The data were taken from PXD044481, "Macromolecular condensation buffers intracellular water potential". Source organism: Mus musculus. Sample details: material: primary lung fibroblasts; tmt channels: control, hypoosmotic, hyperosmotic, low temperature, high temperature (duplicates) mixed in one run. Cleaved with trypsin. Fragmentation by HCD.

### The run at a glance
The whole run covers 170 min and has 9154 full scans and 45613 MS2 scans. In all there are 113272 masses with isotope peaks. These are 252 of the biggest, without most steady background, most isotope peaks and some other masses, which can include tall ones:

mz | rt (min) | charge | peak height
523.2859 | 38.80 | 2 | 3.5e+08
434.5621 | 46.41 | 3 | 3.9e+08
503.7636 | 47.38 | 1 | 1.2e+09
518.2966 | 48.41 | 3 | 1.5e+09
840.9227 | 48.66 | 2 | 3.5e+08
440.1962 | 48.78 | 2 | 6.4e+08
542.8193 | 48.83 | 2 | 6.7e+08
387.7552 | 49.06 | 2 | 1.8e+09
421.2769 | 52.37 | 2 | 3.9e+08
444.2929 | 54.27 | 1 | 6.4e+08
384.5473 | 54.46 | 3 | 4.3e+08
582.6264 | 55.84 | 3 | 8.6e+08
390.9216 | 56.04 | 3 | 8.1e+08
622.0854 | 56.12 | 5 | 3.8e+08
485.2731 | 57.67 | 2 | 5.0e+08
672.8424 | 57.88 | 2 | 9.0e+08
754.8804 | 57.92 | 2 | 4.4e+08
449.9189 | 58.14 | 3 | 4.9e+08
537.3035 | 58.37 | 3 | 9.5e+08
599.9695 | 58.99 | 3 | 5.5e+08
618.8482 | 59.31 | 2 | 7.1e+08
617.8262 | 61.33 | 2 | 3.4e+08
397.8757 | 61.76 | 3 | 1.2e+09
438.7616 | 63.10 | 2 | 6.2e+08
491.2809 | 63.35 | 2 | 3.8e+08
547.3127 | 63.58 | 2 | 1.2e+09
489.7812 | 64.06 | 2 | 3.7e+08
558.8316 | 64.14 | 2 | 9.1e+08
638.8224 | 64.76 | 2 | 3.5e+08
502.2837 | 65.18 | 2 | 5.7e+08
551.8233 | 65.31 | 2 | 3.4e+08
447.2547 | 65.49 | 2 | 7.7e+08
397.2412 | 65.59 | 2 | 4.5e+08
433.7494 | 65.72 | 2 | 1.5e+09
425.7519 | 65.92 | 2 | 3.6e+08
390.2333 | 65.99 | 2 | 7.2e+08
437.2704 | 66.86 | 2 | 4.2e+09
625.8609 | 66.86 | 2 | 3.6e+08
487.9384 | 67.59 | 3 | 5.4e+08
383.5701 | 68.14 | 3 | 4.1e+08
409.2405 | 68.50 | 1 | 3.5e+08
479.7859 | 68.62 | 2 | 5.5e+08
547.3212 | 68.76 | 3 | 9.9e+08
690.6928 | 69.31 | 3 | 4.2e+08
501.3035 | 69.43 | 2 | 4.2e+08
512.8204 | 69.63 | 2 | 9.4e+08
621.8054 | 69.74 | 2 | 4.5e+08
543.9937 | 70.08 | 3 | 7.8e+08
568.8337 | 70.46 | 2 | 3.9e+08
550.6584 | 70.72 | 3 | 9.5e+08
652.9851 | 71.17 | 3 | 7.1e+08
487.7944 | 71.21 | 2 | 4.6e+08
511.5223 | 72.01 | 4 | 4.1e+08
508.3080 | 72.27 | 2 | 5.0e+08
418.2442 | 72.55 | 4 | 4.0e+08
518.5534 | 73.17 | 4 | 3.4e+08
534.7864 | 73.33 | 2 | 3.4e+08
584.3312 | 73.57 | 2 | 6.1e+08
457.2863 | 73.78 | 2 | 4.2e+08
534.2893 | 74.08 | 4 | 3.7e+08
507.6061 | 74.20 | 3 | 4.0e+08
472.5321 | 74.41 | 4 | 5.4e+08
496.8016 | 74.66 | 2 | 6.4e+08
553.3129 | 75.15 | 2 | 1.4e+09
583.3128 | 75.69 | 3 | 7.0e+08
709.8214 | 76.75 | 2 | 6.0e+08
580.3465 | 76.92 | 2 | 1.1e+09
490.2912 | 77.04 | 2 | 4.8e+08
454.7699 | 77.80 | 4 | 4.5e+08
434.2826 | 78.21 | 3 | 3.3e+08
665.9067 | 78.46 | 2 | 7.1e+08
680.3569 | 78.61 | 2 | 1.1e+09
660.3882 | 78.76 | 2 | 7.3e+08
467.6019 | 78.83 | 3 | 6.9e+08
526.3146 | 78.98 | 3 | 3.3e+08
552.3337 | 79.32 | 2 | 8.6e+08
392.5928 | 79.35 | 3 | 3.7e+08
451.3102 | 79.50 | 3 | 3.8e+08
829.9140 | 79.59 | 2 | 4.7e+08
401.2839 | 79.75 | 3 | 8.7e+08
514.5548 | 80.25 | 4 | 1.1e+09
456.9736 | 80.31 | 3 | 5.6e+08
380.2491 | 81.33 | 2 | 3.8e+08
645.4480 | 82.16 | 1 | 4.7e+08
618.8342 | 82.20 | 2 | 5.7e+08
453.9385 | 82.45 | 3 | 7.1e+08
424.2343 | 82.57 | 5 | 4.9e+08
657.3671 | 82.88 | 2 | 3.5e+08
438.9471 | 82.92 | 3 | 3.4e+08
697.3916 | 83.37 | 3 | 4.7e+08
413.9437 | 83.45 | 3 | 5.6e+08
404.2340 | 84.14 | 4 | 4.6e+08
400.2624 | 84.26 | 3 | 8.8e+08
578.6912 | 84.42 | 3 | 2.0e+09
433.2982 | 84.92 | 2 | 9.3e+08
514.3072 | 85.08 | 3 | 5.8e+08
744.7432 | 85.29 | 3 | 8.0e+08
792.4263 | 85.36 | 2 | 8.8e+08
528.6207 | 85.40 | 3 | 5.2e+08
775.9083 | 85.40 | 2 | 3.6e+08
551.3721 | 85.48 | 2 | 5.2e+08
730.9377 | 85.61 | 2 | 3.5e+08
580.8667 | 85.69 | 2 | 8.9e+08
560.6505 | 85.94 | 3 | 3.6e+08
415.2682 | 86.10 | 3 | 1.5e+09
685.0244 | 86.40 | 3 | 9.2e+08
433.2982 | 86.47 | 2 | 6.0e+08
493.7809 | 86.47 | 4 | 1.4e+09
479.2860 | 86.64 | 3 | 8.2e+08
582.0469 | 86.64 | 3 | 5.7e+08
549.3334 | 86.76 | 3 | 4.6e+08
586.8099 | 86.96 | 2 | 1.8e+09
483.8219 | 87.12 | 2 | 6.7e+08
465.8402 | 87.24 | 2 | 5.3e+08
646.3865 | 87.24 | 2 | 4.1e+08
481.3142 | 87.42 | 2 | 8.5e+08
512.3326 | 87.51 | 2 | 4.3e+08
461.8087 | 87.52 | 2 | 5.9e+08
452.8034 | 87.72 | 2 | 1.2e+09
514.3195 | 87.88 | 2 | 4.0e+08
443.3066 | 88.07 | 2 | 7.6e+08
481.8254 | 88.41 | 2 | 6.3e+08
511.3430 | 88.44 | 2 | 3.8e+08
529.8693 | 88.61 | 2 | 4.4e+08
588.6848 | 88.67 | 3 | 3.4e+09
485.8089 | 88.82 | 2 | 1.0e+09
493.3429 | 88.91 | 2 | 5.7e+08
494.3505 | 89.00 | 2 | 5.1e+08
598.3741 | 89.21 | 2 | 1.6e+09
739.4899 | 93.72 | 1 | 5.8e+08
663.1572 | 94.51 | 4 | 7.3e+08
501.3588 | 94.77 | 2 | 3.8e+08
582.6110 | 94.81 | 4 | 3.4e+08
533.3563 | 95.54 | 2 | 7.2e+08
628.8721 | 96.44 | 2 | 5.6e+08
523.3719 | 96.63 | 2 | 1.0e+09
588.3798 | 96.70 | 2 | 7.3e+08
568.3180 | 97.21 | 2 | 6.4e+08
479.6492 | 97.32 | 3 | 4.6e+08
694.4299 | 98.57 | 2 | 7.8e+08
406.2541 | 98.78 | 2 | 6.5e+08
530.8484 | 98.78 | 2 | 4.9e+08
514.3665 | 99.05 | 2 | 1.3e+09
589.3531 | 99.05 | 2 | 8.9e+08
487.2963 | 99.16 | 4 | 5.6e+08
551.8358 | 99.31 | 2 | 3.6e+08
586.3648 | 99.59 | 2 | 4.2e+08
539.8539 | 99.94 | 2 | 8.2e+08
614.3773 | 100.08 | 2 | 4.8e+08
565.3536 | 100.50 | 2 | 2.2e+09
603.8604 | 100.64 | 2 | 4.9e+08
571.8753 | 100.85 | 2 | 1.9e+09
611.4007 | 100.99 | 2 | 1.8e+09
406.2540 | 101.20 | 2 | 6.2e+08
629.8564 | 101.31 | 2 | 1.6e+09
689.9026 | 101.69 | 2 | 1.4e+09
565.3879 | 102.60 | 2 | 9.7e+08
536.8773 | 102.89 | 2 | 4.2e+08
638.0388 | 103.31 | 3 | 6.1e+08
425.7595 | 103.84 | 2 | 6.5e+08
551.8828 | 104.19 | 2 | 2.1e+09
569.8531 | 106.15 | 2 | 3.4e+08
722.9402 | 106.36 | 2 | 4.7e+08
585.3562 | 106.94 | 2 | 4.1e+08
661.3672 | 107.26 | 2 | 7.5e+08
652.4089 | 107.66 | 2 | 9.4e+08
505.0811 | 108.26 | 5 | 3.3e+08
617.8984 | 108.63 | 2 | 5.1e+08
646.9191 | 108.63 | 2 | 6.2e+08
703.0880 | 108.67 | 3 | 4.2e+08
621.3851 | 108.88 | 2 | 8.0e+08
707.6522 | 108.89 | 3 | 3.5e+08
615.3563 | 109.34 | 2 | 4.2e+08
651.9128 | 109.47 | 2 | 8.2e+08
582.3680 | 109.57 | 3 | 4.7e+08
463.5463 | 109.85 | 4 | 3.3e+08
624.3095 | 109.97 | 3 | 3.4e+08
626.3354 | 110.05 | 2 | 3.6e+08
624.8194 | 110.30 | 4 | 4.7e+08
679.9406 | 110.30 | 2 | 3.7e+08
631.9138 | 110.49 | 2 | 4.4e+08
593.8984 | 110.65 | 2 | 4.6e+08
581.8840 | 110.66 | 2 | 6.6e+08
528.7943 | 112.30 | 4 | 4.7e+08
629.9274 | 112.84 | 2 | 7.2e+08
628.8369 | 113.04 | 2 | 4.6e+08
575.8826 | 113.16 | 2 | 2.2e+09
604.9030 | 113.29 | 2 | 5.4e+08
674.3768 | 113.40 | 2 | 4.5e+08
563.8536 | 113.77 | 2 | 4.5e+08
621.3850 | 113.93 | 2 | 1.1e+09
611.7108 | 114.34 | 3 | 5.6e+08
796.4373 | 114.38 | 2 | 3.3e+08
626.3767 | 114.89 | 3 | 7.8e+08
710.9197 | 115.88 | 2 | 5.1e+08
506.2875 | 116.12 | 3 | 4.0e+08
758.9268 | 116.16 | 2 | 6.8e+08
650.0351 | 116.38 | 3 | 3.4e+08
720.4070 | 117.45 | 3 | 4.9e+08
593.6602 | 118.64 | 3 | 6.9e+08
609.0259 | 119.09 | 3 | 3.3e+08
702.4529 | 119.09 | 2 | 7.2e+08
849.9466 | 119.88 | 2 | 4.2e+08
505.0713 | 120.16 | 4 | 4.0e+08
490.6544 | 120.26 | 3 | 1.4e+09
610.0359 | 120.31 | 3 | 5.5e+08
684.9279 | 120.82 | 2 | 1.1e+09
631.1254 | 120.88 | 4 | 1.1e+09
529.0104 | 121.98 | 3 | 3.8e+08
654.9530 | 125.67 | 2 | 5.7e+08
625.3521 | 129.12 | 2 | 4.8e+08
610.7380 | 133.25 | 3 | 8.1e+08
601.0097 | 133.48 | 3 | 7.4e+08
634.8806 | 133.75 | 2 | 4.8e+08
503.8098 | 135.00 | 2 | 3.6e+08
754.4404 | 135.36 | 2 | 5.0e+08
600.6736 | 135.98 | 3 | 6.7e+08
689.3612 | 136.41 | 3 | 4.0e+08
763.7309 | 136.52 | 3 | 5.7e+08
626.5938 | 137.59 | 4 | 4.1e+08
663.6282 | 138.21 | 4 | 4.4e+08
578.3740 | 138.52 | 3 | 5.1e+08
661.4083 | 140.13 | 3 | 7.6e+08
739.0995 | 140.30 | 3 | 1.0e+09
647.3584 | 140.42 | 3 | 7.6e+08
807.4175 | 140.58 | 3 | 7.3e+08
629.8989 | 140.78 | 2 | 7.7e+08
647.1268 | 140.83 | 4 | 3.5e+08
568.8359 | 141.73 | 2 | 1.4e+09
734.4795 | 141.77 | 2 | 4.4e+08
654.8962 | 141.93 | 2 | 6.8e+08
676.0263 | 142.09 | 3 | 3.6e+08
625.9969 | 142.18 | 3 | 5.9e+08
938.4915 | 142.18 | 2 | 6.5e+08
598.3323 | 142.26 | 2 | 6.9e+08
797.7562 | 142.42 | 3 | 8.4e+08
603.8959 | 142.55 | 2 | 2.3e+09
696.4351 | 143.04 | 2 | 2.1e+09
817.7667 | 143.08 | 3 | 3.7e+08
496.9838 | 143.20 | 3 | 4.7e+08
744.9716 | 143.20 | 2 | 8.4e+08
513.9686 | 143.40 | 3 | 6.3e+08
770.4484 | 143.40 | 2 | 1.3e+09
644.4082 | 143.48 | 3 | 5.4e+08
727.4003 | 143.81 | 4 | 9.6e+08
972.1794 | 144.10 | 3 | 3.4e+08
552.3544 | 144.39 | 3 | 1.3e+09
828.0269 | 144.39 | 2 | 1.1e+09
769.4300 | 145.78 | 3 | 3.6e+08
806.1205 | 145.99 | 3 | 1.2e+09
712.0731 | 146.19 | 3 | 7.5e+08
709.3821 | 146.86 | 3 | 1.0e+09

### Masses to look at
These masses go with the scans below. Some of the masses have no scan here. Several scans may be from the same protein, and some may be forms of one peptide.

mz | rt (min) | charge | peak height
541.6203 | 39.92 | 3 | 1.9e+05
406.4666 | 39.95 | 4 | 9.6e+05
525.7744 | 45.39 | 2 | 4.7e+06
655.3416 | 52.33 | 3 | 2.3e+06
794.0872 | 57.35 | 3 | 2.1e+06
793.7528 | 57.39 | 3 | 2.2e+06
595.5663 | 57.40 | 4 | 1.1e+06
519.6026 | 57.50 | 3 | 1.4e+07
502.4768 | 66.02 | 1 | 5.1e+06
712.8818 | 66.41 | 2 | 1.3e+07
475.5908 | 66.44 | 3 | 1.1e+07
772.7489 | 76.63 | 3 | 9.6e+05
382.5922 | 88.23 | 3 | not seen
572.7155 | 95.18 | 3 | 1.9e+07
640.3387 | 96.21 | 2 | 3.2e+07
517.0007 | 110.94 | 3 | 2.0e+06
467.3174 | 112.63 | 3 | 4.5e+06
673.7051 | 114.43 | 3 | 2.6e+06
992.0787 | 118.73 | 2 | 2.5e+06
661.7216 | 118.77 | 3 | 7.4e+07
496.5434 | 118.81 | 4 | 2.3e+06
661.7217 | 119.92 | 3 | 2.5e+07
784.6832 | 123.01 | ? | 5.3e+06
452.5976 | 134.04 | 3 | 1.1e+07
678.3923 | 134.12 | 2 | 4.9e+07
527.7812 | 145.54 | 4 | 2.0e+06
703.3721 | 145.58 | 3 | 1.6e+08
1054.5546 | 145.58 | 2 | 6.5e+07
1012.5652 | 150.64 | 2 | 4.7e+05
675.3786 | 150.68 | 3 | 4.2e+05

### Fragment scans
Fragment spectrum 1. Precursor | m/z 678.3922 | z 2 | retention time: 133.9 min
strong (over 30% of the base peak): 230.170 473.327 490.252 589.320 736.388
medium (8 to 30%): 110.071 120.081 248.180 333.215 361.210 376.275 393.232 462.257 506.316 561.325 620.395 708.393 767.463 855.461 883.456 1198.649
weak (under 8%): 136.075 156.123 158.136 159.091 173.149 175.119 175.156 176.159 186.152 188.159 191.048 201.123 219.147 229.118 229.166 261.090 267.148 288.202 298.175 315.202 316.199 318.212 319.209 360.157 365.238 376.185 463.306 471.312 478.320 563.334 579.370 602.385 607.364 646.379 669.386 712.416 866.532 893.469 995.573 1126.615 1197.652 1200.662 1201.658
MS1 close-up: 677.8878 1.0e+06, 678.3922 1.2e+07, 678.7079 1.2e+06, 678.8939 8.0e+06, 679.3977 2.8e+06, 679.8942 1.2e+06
Plausible peptides:
- (tmt)-MEVFFPK(tmt) - 99%
What each peak is:
120.08: immonium F
201.12: internal EV-CO
229.12: internal EV
230.17: whole tag
333.22: a1
361.21: b1
376.19: internal EVF
376.28: y1
462.26: a2
473.33: y2
490.25: b2
561.33: a3
589.32: b3
602.39: y3-H2O
620.40: y3
669.39: precursor-H2O++
708.39: a4
736.39: b4
767.46: y4
855.46: a5
866.53: y5
883.46: b5
995.57: y6

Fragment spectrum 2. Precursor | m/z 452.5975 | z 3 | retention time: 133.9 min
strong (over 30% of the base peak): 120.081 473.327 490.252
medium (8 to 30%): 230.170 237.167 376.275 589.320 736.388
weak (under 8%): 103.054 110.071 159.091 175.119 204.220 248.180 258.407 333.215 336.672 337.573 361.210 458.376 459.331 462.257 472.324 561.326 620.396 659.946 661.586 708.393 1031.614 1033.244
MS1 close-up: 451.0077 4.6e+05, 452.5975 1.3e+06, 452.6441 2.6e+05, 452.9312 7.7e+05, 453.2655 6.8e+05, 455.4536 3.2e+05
The same neutral mass as scan 1, in a different charge state and at about the same time. The peaks in common include that scan's b1, b2, b3, b4, y1, y2 and y3.
Plausible peptides:
- (tmt)-MEVFFPK(tmt) - 99%
What each peak is:
120.08: immonium F
230.17: whole tag
237.17: y2++
333.22: a1
361.21: b1
376.28: y1
462.26: a2
473.33: y2
490.25: b2
561.33: a3
589.32: b3
620.40: y3
708.39: a4
736.39: b4

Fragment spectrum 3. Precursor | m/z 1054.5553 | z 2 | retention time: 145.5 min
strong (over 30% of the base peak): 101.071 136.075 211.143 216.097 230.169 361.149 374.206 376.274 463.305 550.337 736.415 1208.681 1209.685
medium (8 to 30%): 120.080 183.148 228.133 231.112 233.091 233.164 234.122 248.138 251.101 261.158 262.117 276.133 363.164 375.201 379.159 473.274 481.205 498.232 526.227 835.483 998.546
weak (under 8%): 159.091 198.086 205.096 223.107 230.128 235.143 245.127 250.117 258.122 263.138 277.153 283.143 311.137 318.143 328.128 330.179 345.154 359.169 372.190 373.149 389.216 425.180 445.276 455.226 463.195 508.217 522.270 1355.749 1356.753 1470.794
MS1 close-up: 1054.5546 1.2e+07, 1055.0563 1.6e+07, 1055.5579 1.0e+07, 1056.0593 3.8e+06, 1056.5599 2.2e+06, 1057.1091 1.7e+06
Plausible peptides:
- YSQFINFPIYVWSSK(tmt) - 99%
What each peak is:
101.07: immonium Q
120.08: immonium F
136.08: immonium Y
159.09: immonium W
183.15: internal PI-CO
198.09: internal SQ-H2O
211.14: internal PI
216.10: internal SQ
223.11: a2
228.13: internal IN
230.17: whole tag
233.09: b2-H2O
233.16: internal FI-CO
234.12: internal NF-CO
235.14: internal YV-CO
245.13: internal FP
248.14: internal QF-CO
251.10: b2
261.16: internal FI
262.12: internal NF
263.14: internal YV
276.13: internal QF
277.15: internal IY
345.15: internal SQF-H2O
359.17: internal NFP
361.15: b3-H2O
363.16: internal SQF
374.21: internal PIY
375.20: internal FIN
376.27: y1
379.16: b3
389.22: internal QFI
463.31: y2
473.27: internal PIYV
498.23: a4
508.22: b4-H2O
522.27: internal FINF
526.23: b4
550.34: y3
736.42: y4
835.48: y5
998.55: y6
1208.68: y8
1209.69: y8 M+1
1355.75: y9
1356.75: y9 M+1

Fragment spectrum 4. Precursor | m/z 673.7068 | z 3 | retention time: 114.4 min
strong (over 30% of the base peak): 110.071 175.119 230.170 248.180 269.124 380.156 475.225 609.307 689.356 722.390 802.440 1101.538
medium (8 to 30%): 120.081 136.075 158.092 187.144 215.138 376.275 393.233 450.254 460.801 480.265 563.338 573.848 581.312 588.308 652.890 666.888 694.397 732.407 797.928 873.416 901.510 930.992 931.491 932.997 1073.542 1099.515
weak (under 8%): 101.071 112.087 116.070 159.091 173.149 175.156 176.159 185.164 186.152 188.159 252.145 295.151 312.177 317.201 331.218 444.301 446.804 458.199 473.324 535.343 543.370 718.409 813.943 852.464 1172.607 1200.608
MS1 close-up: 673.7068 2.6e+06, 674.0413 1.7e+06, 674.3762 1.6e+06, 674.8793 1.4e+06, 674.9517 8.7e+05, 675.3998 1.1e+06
Plausible peptides:
- (tmt)-YGIK(tmt)PEWMMIHR - 99%
What each peak is:
110.07: immonium H
112.09: immonium R-NH3
136.08: immonium Y
158.09: y1-NH3
159.09: immonium W
175.12: y1
230.17: whole tag
295.15: y2-NH3
312.18: y2
393.23: b1
450.25: b2
460.80: b4++
535.34: a3
563.34: b3
573.85: b6++
666.89: b7++
732.41: b8++
797.93: b9++
813.94: y11++
873.42: y6
1099.52: y8

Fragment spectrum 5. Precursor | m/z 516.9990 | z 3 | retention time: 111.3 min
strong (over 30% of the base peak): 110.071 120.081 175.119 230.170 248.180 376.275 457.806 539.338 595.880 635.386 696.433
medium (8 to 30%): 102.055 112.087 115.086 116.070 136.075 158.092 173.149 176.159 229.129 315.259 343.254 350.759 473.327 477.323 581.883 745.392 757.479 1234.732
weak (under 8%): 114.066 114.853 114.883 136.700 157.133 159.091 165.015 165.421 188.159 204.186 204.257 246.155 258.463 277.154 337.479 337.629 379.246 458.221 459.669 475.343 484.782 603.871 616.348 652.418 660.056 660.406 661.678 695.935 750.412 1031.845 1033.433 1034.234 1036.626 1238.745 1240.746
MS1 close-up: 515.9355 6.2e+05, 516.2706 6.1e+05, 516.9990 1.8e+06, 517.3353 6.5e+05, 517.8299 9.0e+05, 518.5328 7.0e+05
Plausible peptides:
- (tmt)-LK(tmt)VDYLIAR - 99%
What each peak is:
112.09: immonium R-NH3
136.08: immonium Y
158.09: y1-NH3
175.12: y1
229.13: y2-NH3
230.17: whole tag
246.16: y2
315.26: a1
343.25: b1
350.76: b2++
457.81: b4++
539.34: b5++
595.88: b6++
603.87: y8++
635.39: y5
652.42: b7++
750.41: y6

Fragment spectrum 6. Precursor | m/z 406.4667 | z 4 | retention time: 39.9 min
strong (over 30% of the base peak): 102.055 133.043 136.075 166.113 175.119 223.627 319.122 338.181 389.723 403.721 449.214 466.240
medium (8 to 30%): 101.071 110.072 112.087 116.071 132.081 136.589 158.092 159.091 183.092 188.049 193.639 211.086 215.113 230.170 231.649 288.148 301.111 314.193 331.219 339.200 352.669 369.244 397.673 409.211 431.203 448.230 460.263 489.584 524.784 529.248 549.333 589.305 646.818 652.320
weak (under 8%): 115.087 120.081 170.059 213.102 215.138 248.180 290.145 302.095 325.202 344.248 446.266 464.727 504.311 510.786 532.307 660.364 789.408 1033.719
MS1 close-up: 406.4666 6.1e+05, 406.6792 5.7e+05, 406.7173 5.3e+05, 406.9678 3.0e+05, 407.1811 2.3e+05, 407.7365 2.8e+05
Plausible peptides:
- (tmt)-RYQEIEEDRR - 99%
What each peak is:
101.07: immonium Q
102.06: immonium E
112.09: immonium R-NH3
136.08: immonium Y
158.09: y1-NH3
166.11: y2++
175.12: y1
193.64: b1++
215.11: y3-NH3++
223.63: y3++
230.17: whole tag
288.15: y4++
314.19: y2-NH3
331.22: y2
339.20: b3++
352.67: y5++
403.72: b4++
409.21: y6++
460.26: b5++
464.73: y7-H2O++
524.78: b6++
529.25: y8-NH3++
532.31: b2-NH3
549.33: b2
589.31: b7++
646.82: b8++
660.36: b3-NH3
789.41: b4-NH3

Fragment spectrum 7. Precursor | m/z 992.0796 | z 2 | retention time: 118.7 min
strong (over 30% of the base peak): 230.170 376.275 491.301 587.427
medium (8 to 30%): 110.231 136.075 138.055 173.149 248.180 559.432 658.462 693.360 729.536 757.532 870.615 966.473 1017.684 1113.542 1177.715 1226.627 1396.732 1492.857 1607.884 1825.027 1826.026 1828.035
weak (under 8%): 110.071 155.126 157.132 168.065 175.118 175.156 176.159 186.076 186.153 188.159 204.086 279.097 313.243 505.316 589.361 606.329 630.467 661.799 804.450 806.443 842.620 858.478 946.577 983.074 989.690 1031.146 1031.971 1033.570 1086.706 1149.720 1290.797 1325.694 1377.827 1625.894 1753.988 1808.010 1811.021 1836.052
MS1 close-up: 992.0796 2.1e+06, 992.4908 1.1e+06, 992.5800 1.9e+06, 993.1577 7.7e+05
Plausible peptides:
- (tmt)-K(tmt)AVLFC(cam)LSDDK(tmt) - 99%
What each peak is:
230.17: whole tag
376.28: y1
491.30: y2
559.43: a1
587.43: b1
589.36: b6++
606.33: y3
630.47: a2
658.46: b2
693.36: y4
729.54: a3
757.53: b3
804.45: b10++
806.44: y5
842.62: a4
870.62: b4
966.47: y6
983.07: precursor-H2O++
989.69: a5
1017.68: b5
1113.54: y7
1149.72: a6
1177.72: b6
1226.63: y8
1290.80: b7
1325.69: y9
1377.83: b8
1396.73: y10
1492.86: b9
1607.88: b10

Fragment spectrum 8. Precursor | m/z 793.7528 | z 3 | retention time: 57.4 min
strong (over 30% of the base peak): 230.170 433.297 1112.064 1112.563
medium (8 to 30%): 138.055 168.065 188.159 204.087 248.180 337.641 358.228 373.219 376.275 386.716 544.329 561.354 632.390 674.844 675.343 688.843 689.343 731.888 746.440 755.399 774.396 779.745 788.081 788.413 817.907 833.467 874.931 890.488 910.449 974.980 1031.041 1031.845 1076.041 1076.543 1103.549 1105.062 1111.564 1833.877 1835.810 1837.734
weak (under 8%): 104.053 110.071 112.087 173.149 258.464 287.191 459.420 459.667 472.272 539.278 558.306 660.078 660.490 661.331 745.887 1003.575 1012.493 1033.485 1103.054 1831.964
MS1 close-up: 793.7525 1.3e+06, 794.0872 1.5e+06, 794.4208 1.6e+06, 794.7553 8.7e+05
Plausible peptides:
- (tmt)-GGQSGRPSMTSTIGSNAQGK(tmt) - 99%
What each peak is:
104.05: immonium M
112.09: immonium R-NH3
230.17: whole tag
287.19: b1
376.28: y1
386.72: b6++
433.30: y2
472.27: b3
544.33: y3-NH3
561.35: y3
632.39: y4
688.84: b12++
689.34: b12++ M+1
746.44: y5
755.40: b6-NH3
788.08: precursor-NH3+++
833.47: y6
890.49: y7
1003.58: y8

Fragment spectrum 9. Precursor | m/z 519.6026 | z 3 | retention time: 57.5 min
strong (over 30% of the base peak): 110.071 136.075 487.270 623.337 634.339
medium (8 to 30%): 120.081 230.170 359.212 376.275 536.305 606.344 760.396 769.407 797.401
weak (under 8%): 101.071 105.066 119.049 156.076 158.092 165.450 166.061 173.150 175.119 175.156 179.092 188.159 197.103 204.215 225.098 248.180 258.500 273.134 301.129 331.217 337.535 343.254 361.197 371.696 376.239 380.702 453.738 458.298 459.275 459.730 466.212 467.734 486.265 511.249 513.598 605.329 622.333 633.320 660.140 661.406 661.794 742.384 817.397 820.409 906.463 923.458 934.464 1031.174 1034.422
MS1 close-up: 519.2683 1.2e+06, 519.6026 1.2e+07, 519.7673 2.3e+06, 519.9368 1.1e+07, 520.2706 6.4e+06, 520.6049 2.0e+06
Plausible peptides:
- (tmt)-EQFYHSC(cam)K(tmt) - 99%
What each peak is:
101.07: immonium Q
110.07: immonium H
120.08: immonium F
136.08: immonium Y
197.10: internal HS-CO
225.10: internal HS
230.17: whole tag
273.13: internal YH-CO
301.13: internal YH
331.22: a1
359.21: b1
371.70: y4-H2O++
376.28: y1
380.70: y4++
459.28: a2
467.73: b5++
487.27: b2
511.25: b6++
513.60: precursor-H2O+++
536.31: y2
605.33: y3-H2O
606.34: a3
623.34: y3
634.34: b3
742.38: y4-H2O
760.40: y4
769.41: a4
797.40: b4
906.46: a5
923.46: y5
934.46: b5

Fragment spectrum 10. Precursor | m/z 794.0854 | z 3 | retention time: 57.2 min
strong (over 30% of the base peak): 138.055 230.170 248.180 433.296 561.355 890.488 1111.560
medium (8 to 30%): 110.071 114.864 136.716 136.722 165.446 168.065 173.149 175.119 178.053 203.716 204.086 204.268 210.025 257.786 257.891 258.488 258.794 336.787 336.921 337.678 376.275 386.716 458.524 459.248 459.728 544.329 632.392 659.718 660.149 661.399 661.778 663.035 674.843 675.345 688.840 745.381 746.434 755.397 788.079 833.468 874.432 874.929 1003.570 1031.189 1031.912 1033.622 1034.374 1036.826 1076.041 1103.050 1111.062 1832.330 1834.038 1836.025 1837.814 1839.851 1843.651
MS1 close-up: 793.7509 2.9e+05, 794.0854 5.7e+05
Plausible peptides:
- (tmt)-GGQSGRPSMTSTIGSNAQGK(tmt) isolated at M+1 - 90%
What each peak is:
230.17: whole tag
376.28: y1
386.72: b6++
433.30: y2
544.33: y3-NH3
561.36: y3
632.39: y4
688.84: b12++
745.38: b13++
746.43: y5
755.40: b6-NH3
788.08: precursor-NH3+++
833.47: y6
874.43: b16++
874.93: b16++ M+1
890.49: y7
1003.57: y8

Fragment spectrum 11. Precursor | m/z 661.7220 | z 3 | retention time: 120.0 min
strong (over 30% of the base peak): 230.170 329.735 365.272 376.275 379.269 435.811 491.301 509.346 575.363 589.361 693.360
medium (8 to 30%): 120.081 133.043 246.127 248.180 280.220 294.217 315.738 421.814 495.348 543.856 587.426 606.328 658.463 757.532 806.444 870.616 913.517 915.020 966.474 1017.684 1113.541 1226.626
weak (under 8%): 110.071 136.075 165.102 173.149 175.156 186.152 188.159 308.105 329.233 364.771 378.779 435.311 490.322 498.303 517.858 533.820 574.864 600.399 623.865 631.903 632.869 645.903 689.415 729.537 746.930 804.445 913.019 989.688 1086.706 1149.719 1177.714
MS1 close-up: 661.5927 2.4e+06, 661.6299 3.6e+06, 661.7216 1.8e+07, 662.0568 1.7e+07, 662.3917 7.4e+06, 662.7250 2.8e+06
Same neutral mass as scan 7, at another charge. Shared peaks include scan 7's y1, y2, y3, y4, y5, y6, y7 and y8.
Plausible peptides:
- (tmt)-K(tmt)AVLFC(cam)LSDDK(tmt) - 99%
What each peak is:
120.08: immonium F
133.04: immonium C(cam)
230.17: whole tag
294.22: b1++
308.11: internal FC(cam)
329.74: b2++
376.28: y1
379.27: b3++
435.81: b4++
491.30: y2
509.35: b5++
587.43: b1
589.36: b6++
606.33: y3
645.90: b7++
658.46: b2
689.42: b8++
693.36: y4
729.54: a3
746.93: b9++
757.53: b3
804.45: b10++
806.44: y5
870.62: b4
966.47: y6
989.69: a5
1017.68: b5
1113.54: y7
1149.72: a6
1177.71: b6
1226.63: y8

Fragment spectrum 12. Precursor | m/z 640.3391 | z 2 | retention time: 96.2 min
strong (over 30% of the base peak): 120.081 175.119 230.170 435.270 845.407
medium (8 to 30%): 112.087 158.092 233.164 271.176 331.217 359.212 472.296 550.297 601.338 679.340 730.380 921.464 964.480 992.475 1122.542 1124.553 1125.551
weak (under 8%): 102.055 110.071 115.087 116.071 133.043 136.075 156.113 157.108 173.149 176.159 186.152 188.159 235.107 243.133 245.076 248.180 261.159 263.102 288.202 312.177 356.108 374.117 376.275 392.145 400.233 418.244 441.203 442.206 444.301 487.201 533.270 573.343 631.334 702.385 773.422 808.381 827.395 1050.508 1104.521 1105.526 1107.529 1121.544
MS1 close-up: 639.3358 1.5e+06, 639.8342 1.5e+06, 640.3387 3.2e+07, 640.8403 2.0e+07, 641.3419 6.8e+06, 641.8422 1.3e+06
Plausible peptides:
- (tmt)-ELEEDFIR - 99%
What each peak is:
102.06: immonium E
112.09: immonium R-NH3
120.08: immonium F
157.11: y1-H2O
158.09: y1-NH3
175.12: y1
230.17: whole tag
233.16: internal FI-CO
235.11: internal DF-CO
243.13: internal LE
245.08: internal ED
261.16: internal FI
263.10: internal DF
271.18: y2-NH3
288.20: y2
331.22: a1
356.11: internal EED-H2O
359.21: b1
374.12: internal EED
392.15: internal EDF
418.24: y3-NH3
435.27: y3
444.30: a2
472.30: b2
487.20: internal LEED
533.27: y4-NH3
550.30: y4
573.34: a3
601.34: b3
631.33: precursor-H2O++
679.34: y5
702.39: a4
730.38: b4
808.38: y6
827.40: b5-H2O
845.41: b5
921.46: y7
964.48: a6
992.48: b6

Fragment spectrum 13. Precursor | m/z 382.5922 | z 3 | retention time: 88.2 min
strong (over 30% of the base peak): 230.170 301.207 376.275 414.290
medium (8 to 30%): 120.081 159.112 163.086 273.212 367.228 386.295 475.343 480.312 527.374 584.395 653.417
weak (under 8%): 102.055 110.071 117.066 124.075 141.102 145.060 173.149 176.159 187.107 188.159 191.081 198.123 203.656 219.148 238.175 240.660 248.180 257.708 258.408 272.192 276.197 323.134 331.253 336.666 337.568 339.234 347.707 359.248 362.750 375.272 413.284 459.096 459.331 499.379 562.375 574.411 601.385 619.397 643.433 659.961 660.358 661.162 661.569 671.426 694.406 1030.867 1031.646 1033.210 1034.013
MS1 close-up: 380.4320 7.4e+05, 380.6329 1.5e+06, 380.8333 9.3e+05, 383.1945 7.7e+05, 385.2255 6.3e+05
Plausible peptides:
- (tmt)-ALLGSVK(tmt) - 99%
What each peak is:
117.07: internal GS-CO
145.06: internal GS
159.11: internal SV-CO
187.11: internal SV
230.17: whole tag
238.18: y2++
273.21: a1
301.21: b1
359.25: y1-NH3
376.28: y1
386.30: a2
414.29: b2
475.34: y2
499.38: a3
527.37: b3
562.38: y3
584.40: b4
601.39: y4-H2O
619.40: y4
643.43: a5
653.42: b5-H2O
671.43: b5

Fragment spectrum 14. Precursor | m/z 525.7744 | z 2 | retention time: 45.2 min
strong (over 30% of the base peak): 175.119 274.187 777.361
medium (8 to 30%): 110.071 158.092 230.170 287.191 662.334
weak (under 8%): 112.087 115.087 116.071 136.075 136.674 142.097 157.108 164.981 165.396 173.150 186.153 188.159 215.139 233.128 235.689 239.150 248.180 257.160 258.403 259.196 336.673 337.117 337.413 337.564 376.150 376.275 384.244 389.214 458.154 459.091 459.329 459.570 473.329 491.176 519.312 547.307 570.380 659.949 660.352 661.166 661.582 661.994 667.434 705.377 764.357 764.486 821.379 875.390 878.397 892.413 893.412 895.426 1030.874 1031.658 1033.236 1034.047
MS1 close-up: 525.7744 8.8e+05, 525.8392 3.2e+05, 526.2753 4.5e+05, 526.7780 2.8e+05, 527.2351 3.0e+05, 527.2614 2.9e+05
Plausible peptides:
- (tmt)-GPYDDVR - 99%
What each peak is:
112.09: immonium R-NH3
136.08: immonium Y
157.11: y1-H2O
158.09: y1-NH3
175.12: y1
230.17: whole tag
257.16: y2-NH3
259.20: a1
274.19: y2
287.19: b1
376.15: internal PYD
384.24: b2
389.21: y3
491.18: internal PYDD
519.31: a3
547.31: b3
662.33: b4
764.36: y6
777.36: b5

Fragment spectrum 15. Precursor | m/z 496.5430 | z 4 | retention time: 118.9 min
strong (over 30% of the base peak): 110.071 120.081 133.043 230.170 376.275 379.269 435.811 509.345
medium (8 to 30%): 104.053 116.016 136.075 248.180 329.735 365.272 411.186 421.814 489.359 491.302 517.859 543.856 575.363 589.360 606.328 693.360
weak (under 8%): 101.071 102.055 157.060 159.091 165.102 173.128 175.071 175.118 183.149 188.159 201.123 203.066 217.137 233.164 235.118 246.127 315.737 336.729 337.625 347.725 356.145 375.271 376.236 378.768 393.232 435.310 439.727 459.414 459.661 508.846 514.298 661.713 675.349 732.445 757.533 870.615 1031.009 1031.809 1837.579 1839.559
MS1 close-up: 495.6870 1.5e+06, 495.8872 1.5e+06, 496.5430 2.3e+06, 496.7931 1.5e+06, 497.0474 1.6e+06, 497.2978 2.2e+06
The same neutral mass as scan 11, in a different charge state. Shared peaks include that scan's b4, b4++, b5++, b6++, y1, y2, y3 and y4.
Plausible peptides:
- (tmt)-K(tmt)AVLFC(cam)LSDDK(tmt) - 99%
What each peak is:
120.08: immonium F
133.04: immonium C(cam)
173.13: internal LS-CO
175.07: internal SD-CO
201.12: internal LS
203.07: internal SD
230.17: whole tag
329.74: b2++
376.28: y1
379.27: b3++
435.81: b4++
491.30: y2
509.35: b5++
589.36: b6++
606.33: y3
675.35: y4-H2O
693.36: y4
757.53: b3
870.62: b4

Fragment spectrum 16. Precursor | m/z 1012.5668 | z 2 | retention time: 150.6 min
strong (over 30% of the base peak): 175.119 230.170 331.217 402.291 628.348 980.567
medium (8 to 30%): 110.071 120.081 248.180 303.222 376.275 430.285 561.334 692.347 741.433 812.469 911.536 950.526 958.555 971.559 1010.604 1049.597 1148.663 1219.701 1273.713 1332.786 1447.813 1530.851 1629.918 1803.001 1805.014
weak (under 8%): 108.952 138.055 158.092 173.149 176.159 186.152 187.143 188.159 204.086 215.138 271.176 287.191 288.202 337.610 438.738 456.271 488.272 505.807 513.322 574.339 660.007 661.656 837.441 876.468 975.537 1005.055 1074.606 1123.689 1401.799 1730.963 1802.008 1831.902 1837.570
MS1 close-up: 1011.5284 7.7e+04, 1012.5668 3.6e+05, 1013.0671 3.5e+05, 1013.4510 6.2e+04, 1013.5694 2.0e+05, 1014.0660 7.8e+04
Plausible peptides:
- (tmt)-TVM(ox)DLAVVLFETATLR - 99%
What each peak is:
120.08: immonium F
158.09: y1-NH3
175.12: y1
230.17: whole tag
271.18: y2-NH3
288.20: y2
303.22: a1
331.22: b1
402.29: a2
430.29: b2
513.32: b3-CH4SO
561.33: y5
628.35: b4-CH4SO
692.35: b4
741.43: b5-CH4SO
812.47: b6-CH4SO
837.44: y7
876.47: b6
911.54: b7-CH4SO
950.53: y8
975.54: b7
980.57: precursor-CH4SO++
1010.60: b8-CH4SO
1049.60: y9
1074.61: b8
1123.69: b9-CH4SO
1148.66: y10
1219.70: y11
1332.79: y12
1447.81: y13
1530.85: y14-CH4SO
1629.92: y15-CH4SO

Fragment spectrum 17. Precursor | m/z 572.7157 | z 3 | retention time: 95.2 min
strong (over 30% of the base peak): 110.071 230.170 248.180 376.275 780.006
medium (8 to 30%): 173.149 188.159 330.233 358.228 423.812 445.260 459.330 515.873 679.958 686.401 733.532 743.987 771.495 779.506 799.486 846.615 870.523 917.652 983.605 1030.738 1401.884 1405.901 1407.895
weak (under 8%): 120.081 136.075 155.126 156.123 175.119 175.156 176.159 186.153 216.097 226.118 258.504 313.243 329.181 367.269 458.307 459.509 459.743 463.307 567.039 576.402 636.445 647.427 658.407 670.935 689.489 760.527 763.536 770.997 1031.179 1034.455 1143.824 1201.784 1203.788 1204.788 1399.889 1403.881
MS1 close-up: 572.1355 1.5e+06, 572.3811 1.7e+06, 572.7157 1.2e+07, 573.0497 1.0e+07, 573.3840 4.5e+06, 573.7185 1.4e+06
Plausible peptides:
- (tmt)-QSQLLALK(tmt)K(tmt) - 99%
What each peak is:
230.17: whole tag
329.18: internal SQL
330.23: a1
358.23: b1
367.27: y2++
376.28: y1
423.81: y3++
445.26: b2
459.33: y4++
515.87: y5++
567.04: precursor-NH3+++
636.45: y7++
658.41: a4
670.94: b8++
679.96: y8++
686.40: b4
733.53: y2
771.50: a5
799.49: b5
846.62: y3
870.52: b6
917.65: y4
983.61: b7
1030.74: y5
1143.82: y6

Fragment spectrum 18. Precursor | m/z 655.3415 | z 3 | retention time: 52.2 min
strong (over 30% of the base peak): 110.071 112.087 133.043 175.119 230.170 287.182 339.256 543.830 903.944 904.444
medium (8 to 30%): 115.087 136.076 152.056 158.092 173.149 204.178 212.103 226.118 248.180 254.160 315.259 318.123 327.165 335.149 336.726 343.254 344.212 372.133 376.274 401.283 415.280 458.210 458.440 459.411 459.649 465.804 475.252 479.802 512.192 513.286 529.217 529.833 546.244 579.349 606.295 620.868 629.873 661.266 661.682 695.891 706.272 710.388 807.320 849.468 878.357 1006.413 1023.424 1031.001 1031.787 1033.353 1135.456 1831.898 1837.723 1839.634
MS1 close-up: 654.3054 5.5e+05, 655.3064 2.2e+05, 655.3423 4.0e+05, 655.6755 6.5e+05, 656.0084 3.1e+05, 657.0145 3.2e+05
Plausible peptides:
- (tmt)-LK(tmt)EEQATC(cam)PNC(cam)R - 99%
What each peak is:
112.09: immonium R-NH3
133.04: immonium C(cam)
158.09: y1-NH3
175.12: y1
230.17: whole tag
315.26: a1
318.12: y2-NH3
335.15: y2
343.25: b1
372.13: internal C(cam)PN
415.28: b3++
479.80: b4++
529.22: y4-NH3
543.83: b5++
546.24: y4
579.35: b6++
620.87: b7-H2O++
629.87: b7++
706.27: y5
807.32: y6
878.36: y7
1006.41: y8
1135.46: y9

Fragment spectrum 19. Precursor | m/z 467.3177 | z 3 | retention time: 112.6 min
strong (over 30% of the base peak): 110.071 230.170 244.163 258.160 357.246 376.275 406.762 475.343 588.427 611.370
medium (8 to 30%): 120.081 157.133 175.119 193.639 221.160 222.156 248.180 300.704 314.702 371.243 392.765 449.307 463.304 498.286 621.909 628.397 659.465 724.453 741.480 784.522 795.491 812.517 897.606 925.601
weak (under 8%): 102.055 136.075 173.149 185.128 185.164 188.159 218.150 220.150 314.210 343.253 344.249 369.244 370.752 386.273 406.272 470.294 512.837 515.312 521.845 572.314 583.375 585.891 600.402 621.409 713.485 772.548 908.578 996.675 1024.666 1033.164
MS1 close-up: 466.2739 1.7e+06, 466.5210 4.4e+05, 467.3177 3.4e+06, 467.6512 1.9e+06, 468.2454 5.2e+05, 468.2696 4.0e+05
Plausible peptides:
- (tmt)-RELLALVK(tmt) - 99%
What each peak is:
102.06: immonium E
157.13: internal LA-CO
185.13: internal LA
193.64: b1++
230.17: whole tag
258.16: b2++
314.70: b3++
371.24: b4++
376.28: y1
386.27: b1
406.76: b5++
463.30: b6++
475.34: y2
498.29: b2-NH3
512.84: b7++
515.31: b2
588.43: y3
600.40: a3
611.37: b3-NH3
628.40: b3
659.47: y4
713.49: a4
724.45: b4-NH3
741.48: b4
772.55: y5
784.52: a5
795.49: b5-NH3
812.52: b5
897.61: a6
908.58: b6-NH3
925.60: b6
996.68: a7
1024.67: b7

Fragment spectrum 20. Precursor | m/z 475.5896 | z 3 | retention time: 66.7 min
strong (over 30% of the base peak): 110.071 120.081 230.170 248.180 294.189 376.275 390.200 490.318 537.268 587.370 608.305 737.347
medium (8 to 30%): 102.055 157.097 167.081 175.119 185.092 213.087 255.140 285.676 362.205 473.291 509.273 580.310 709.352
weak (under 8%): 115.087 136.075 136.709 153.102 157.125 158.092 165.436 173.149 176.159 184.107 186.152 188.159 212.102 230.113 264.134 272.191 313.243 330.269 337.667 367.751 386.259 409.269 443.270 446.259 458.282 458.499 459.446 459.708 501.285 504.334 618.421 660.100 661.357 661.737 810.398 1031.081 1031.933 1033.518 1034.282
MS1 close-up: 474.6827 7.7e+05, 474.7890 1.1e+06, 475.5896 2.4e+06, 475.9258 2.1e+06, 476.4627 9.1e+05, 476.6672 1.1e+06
Plausible peptides:
- (tmt)-C(cam)FAETPNK(tmt) - 99%
What each peak is:
102.06: immonium E
120.08: immonium F
184.11: internal PN-CO
212.10: internal PN
230.17: whole tag
285.68: y3-NH3++
294.19: y3++
362.21: a1
376.28: y1
390.20: b1
473.29: y2-NH3
490.32: y2
509.27: a2
537.27: b2
580.31: a3
587.37: y3
608.31: b3
709.35: a4
737.35: b4

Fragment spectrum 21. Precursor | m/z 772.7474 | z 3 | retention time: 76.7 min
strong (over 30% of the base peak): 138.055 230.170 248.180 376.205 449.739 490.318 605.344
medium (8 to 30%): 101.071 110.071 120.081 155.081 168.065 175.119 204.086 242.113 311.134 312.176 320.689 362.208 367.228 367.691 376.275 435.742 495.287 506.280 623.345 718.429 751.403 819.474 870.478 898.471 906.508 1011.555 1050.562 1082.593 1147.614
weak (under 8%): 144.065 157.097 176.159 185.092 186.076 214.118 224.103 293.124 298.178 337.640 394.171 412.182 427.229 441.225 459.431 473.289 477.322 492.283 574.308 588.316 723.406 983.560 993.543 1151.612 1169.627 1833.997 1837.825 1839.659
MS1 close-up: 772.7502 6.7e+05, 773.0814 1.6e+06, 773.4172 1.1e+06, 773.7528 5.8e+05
Plausible peptides:
- (tmt)-HQQQFLASPGSSTIDNK(tmt) - 99%
What each peak is:
101.07: immonium Q
110.07: immonium H
120.08: immonium F
155.08: internal PG
157.10: internal SP-CO
185.09: internal SP
224.10: internal SPG-H2O
230.17: whole tag
242.11: internal SPG
312.18: b3++
367.23: b1
367.69: b4-NH3++
376.21: b4++
376.28: y1
441.23: b5-NH3++
449.74: b5++
473.29: y2-NH3
490.32: y2
495.29: b2
506.28: b6++
574.31: y9++
588.32: y3-NH3
605.34: y3
623.35: b3
718.43: y4
723.41: a4
751.40: b4
819.47: y5
870.48: a5
898.47: b5
906.51: y6
983.56: a6
993.54: y7
1011.56: b6
1050.56: y8
1082.59: b7
1147.61: y9
1151.61: b8-H2O
1169.63: b8

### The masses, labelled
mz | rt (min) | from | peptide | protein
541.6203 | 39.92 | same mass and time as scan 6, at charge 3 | (tmt)-RYQEIEEDRR | Ccdc9b
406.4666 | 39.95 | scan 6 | (tmt)-RYQEIEEDRR | Ccdc9b
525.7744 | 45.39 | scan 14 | (tmt)-GPYDDVR | Zftraf1
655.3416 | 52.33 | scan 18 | (tmt)-LK(tmt)EEQATC(cam)PNC(cam)R | Zftraf1
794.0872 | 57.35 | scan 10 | (tmt)-GGQSGRPSMTSTIGSNAQGK(tmt) isolated at M+1 | Ccdc9b
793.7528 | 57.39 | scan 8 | (tmt)-GGQSGRPSMTSTIGSNAQGK(tmt) | Ccdc9b
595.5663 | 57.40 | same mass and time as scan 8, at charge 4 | (tmt)-GGQSGRPSMTSTIGSNAQGK(tmt) | Ccdc9b
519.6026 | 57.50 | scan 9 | (tmt)-EQFYHSC(cam)K(tmt) | Cdk5rap3
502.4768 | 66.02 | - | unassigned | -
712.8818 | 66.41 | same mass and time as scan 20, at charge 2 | (tmt)-C(cam)FAETPNK(tmt) | Eftud2
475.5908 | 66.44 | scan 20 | (tmt)-C(cam)FAETPNK(tmt) | Eftud2
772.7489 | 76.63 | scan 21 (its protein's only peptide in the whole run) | (tmt)-HQQQFLASPGSSTIDNK(tmt) | Xpo4 (rests on one peptide)
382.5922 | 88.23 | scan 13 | (tmt)-ALLGSVK(tmt) | Eftud2
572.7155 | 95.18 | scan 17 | (tmt)-QSQLLALK(tmt)K(tmt) | Cdk5rap3
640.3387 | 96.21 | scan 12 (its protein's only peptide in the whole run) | (tmt)-ELEEDFIR | Cotl1 (rests on one peptide)
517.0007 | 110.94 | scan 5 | (tmt)-LK(tmt)VDYLIAR | Rictor
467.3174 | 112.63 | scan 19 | (tmt)-RELLALVK(tmt) | Cdk5rap3
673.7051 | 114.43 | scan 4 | (tmt)-YGIK(tmt)PEWMMIHR | Chd4
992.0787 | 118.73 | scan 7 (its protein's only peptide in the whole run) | (tmt)-K(tmt)AVLFC(cam)LSDDK(tmt) | Cfl2 (rests on one peptide)
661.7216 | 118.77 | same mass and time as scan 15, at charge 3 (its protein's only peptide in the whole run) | (tmt)-K(tmt)AVLFC(cam)LSDDK(tmt) | Cfl2 (rests on one peptide)
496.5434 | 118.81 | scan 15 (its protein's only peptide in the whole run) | (tmt)-K(tmt)AVLFC(cam)LSDDK(tmt) | Cfl2 (rests on one peptide)
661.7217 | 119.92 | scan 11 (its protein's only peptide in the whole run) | (tmt)-K(tmt)AVLFC(cam)LSDDK(tmt) | Cfl2 (rests on one peptide)
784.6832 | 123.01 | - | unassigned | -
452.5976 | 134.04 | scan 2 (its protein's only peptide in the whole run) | (tmt)-MEVFFPK(tmt) | Serpina10 (rests on one peptide)
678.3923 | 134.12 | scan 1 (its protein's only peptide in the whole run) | (tmt)-MEVFFPK(tmt) | Serpina10 (rests on one peptide)
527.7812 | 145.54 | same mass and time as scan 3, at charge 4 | YSQFINFPIYVWSSK(tmt) | Hsp90b1
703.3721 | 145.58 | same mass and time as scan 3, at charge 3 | YSQFINFPIYVWSSK(tmt) | Hsp90b1
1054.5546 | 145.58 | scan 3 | YSQFINFPIYVWSSK(tmt) | Hsp90b1
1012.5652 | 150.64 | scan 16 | (tmt)-TVM(ox)DLAVVLFETATLR | Hsp90b1
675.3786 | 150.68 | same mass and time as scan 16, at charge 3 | (tmt)-TVM(ox)DLAVVLFETATLR | Hsp90b1

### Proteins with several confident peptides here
- Scans 3 and 16: 2 peptides of Endoplasmin (Hsp90b1, P08113). These scans cover residues 271-285 and 709-724 of its 802 residues.
- Scans 6, 8 and 10: 2 peptides of Coiled-coil domain-containing protein 9B (Ccdc9b, A3KGF9). These scans cover residues 85-94 and 324-343 of its 545 residues.
- Scans 9, 17 and 19: 3 peptides of CDK5 regulatory subunit-associated protein 3 (Cdk5rap3, Q99LM2). These scans cover residues 159-166, 177-184 and 440-448 of its 503 residues.
- Scans 13 and 20: 2 peptides of 116 kDa U5 small nuclear ribonucleoprotein component (Eftud2, O08810). These scans cover residues 673-680 and 756-762 of its 971 residues.
- Scans 14 and 18: 2 peptides of Zinc finger TRAF-type-containing protein 1 (Zftraf1, P0DW87). These scans cover residues 140-151 and 343-349 of its 399 residues.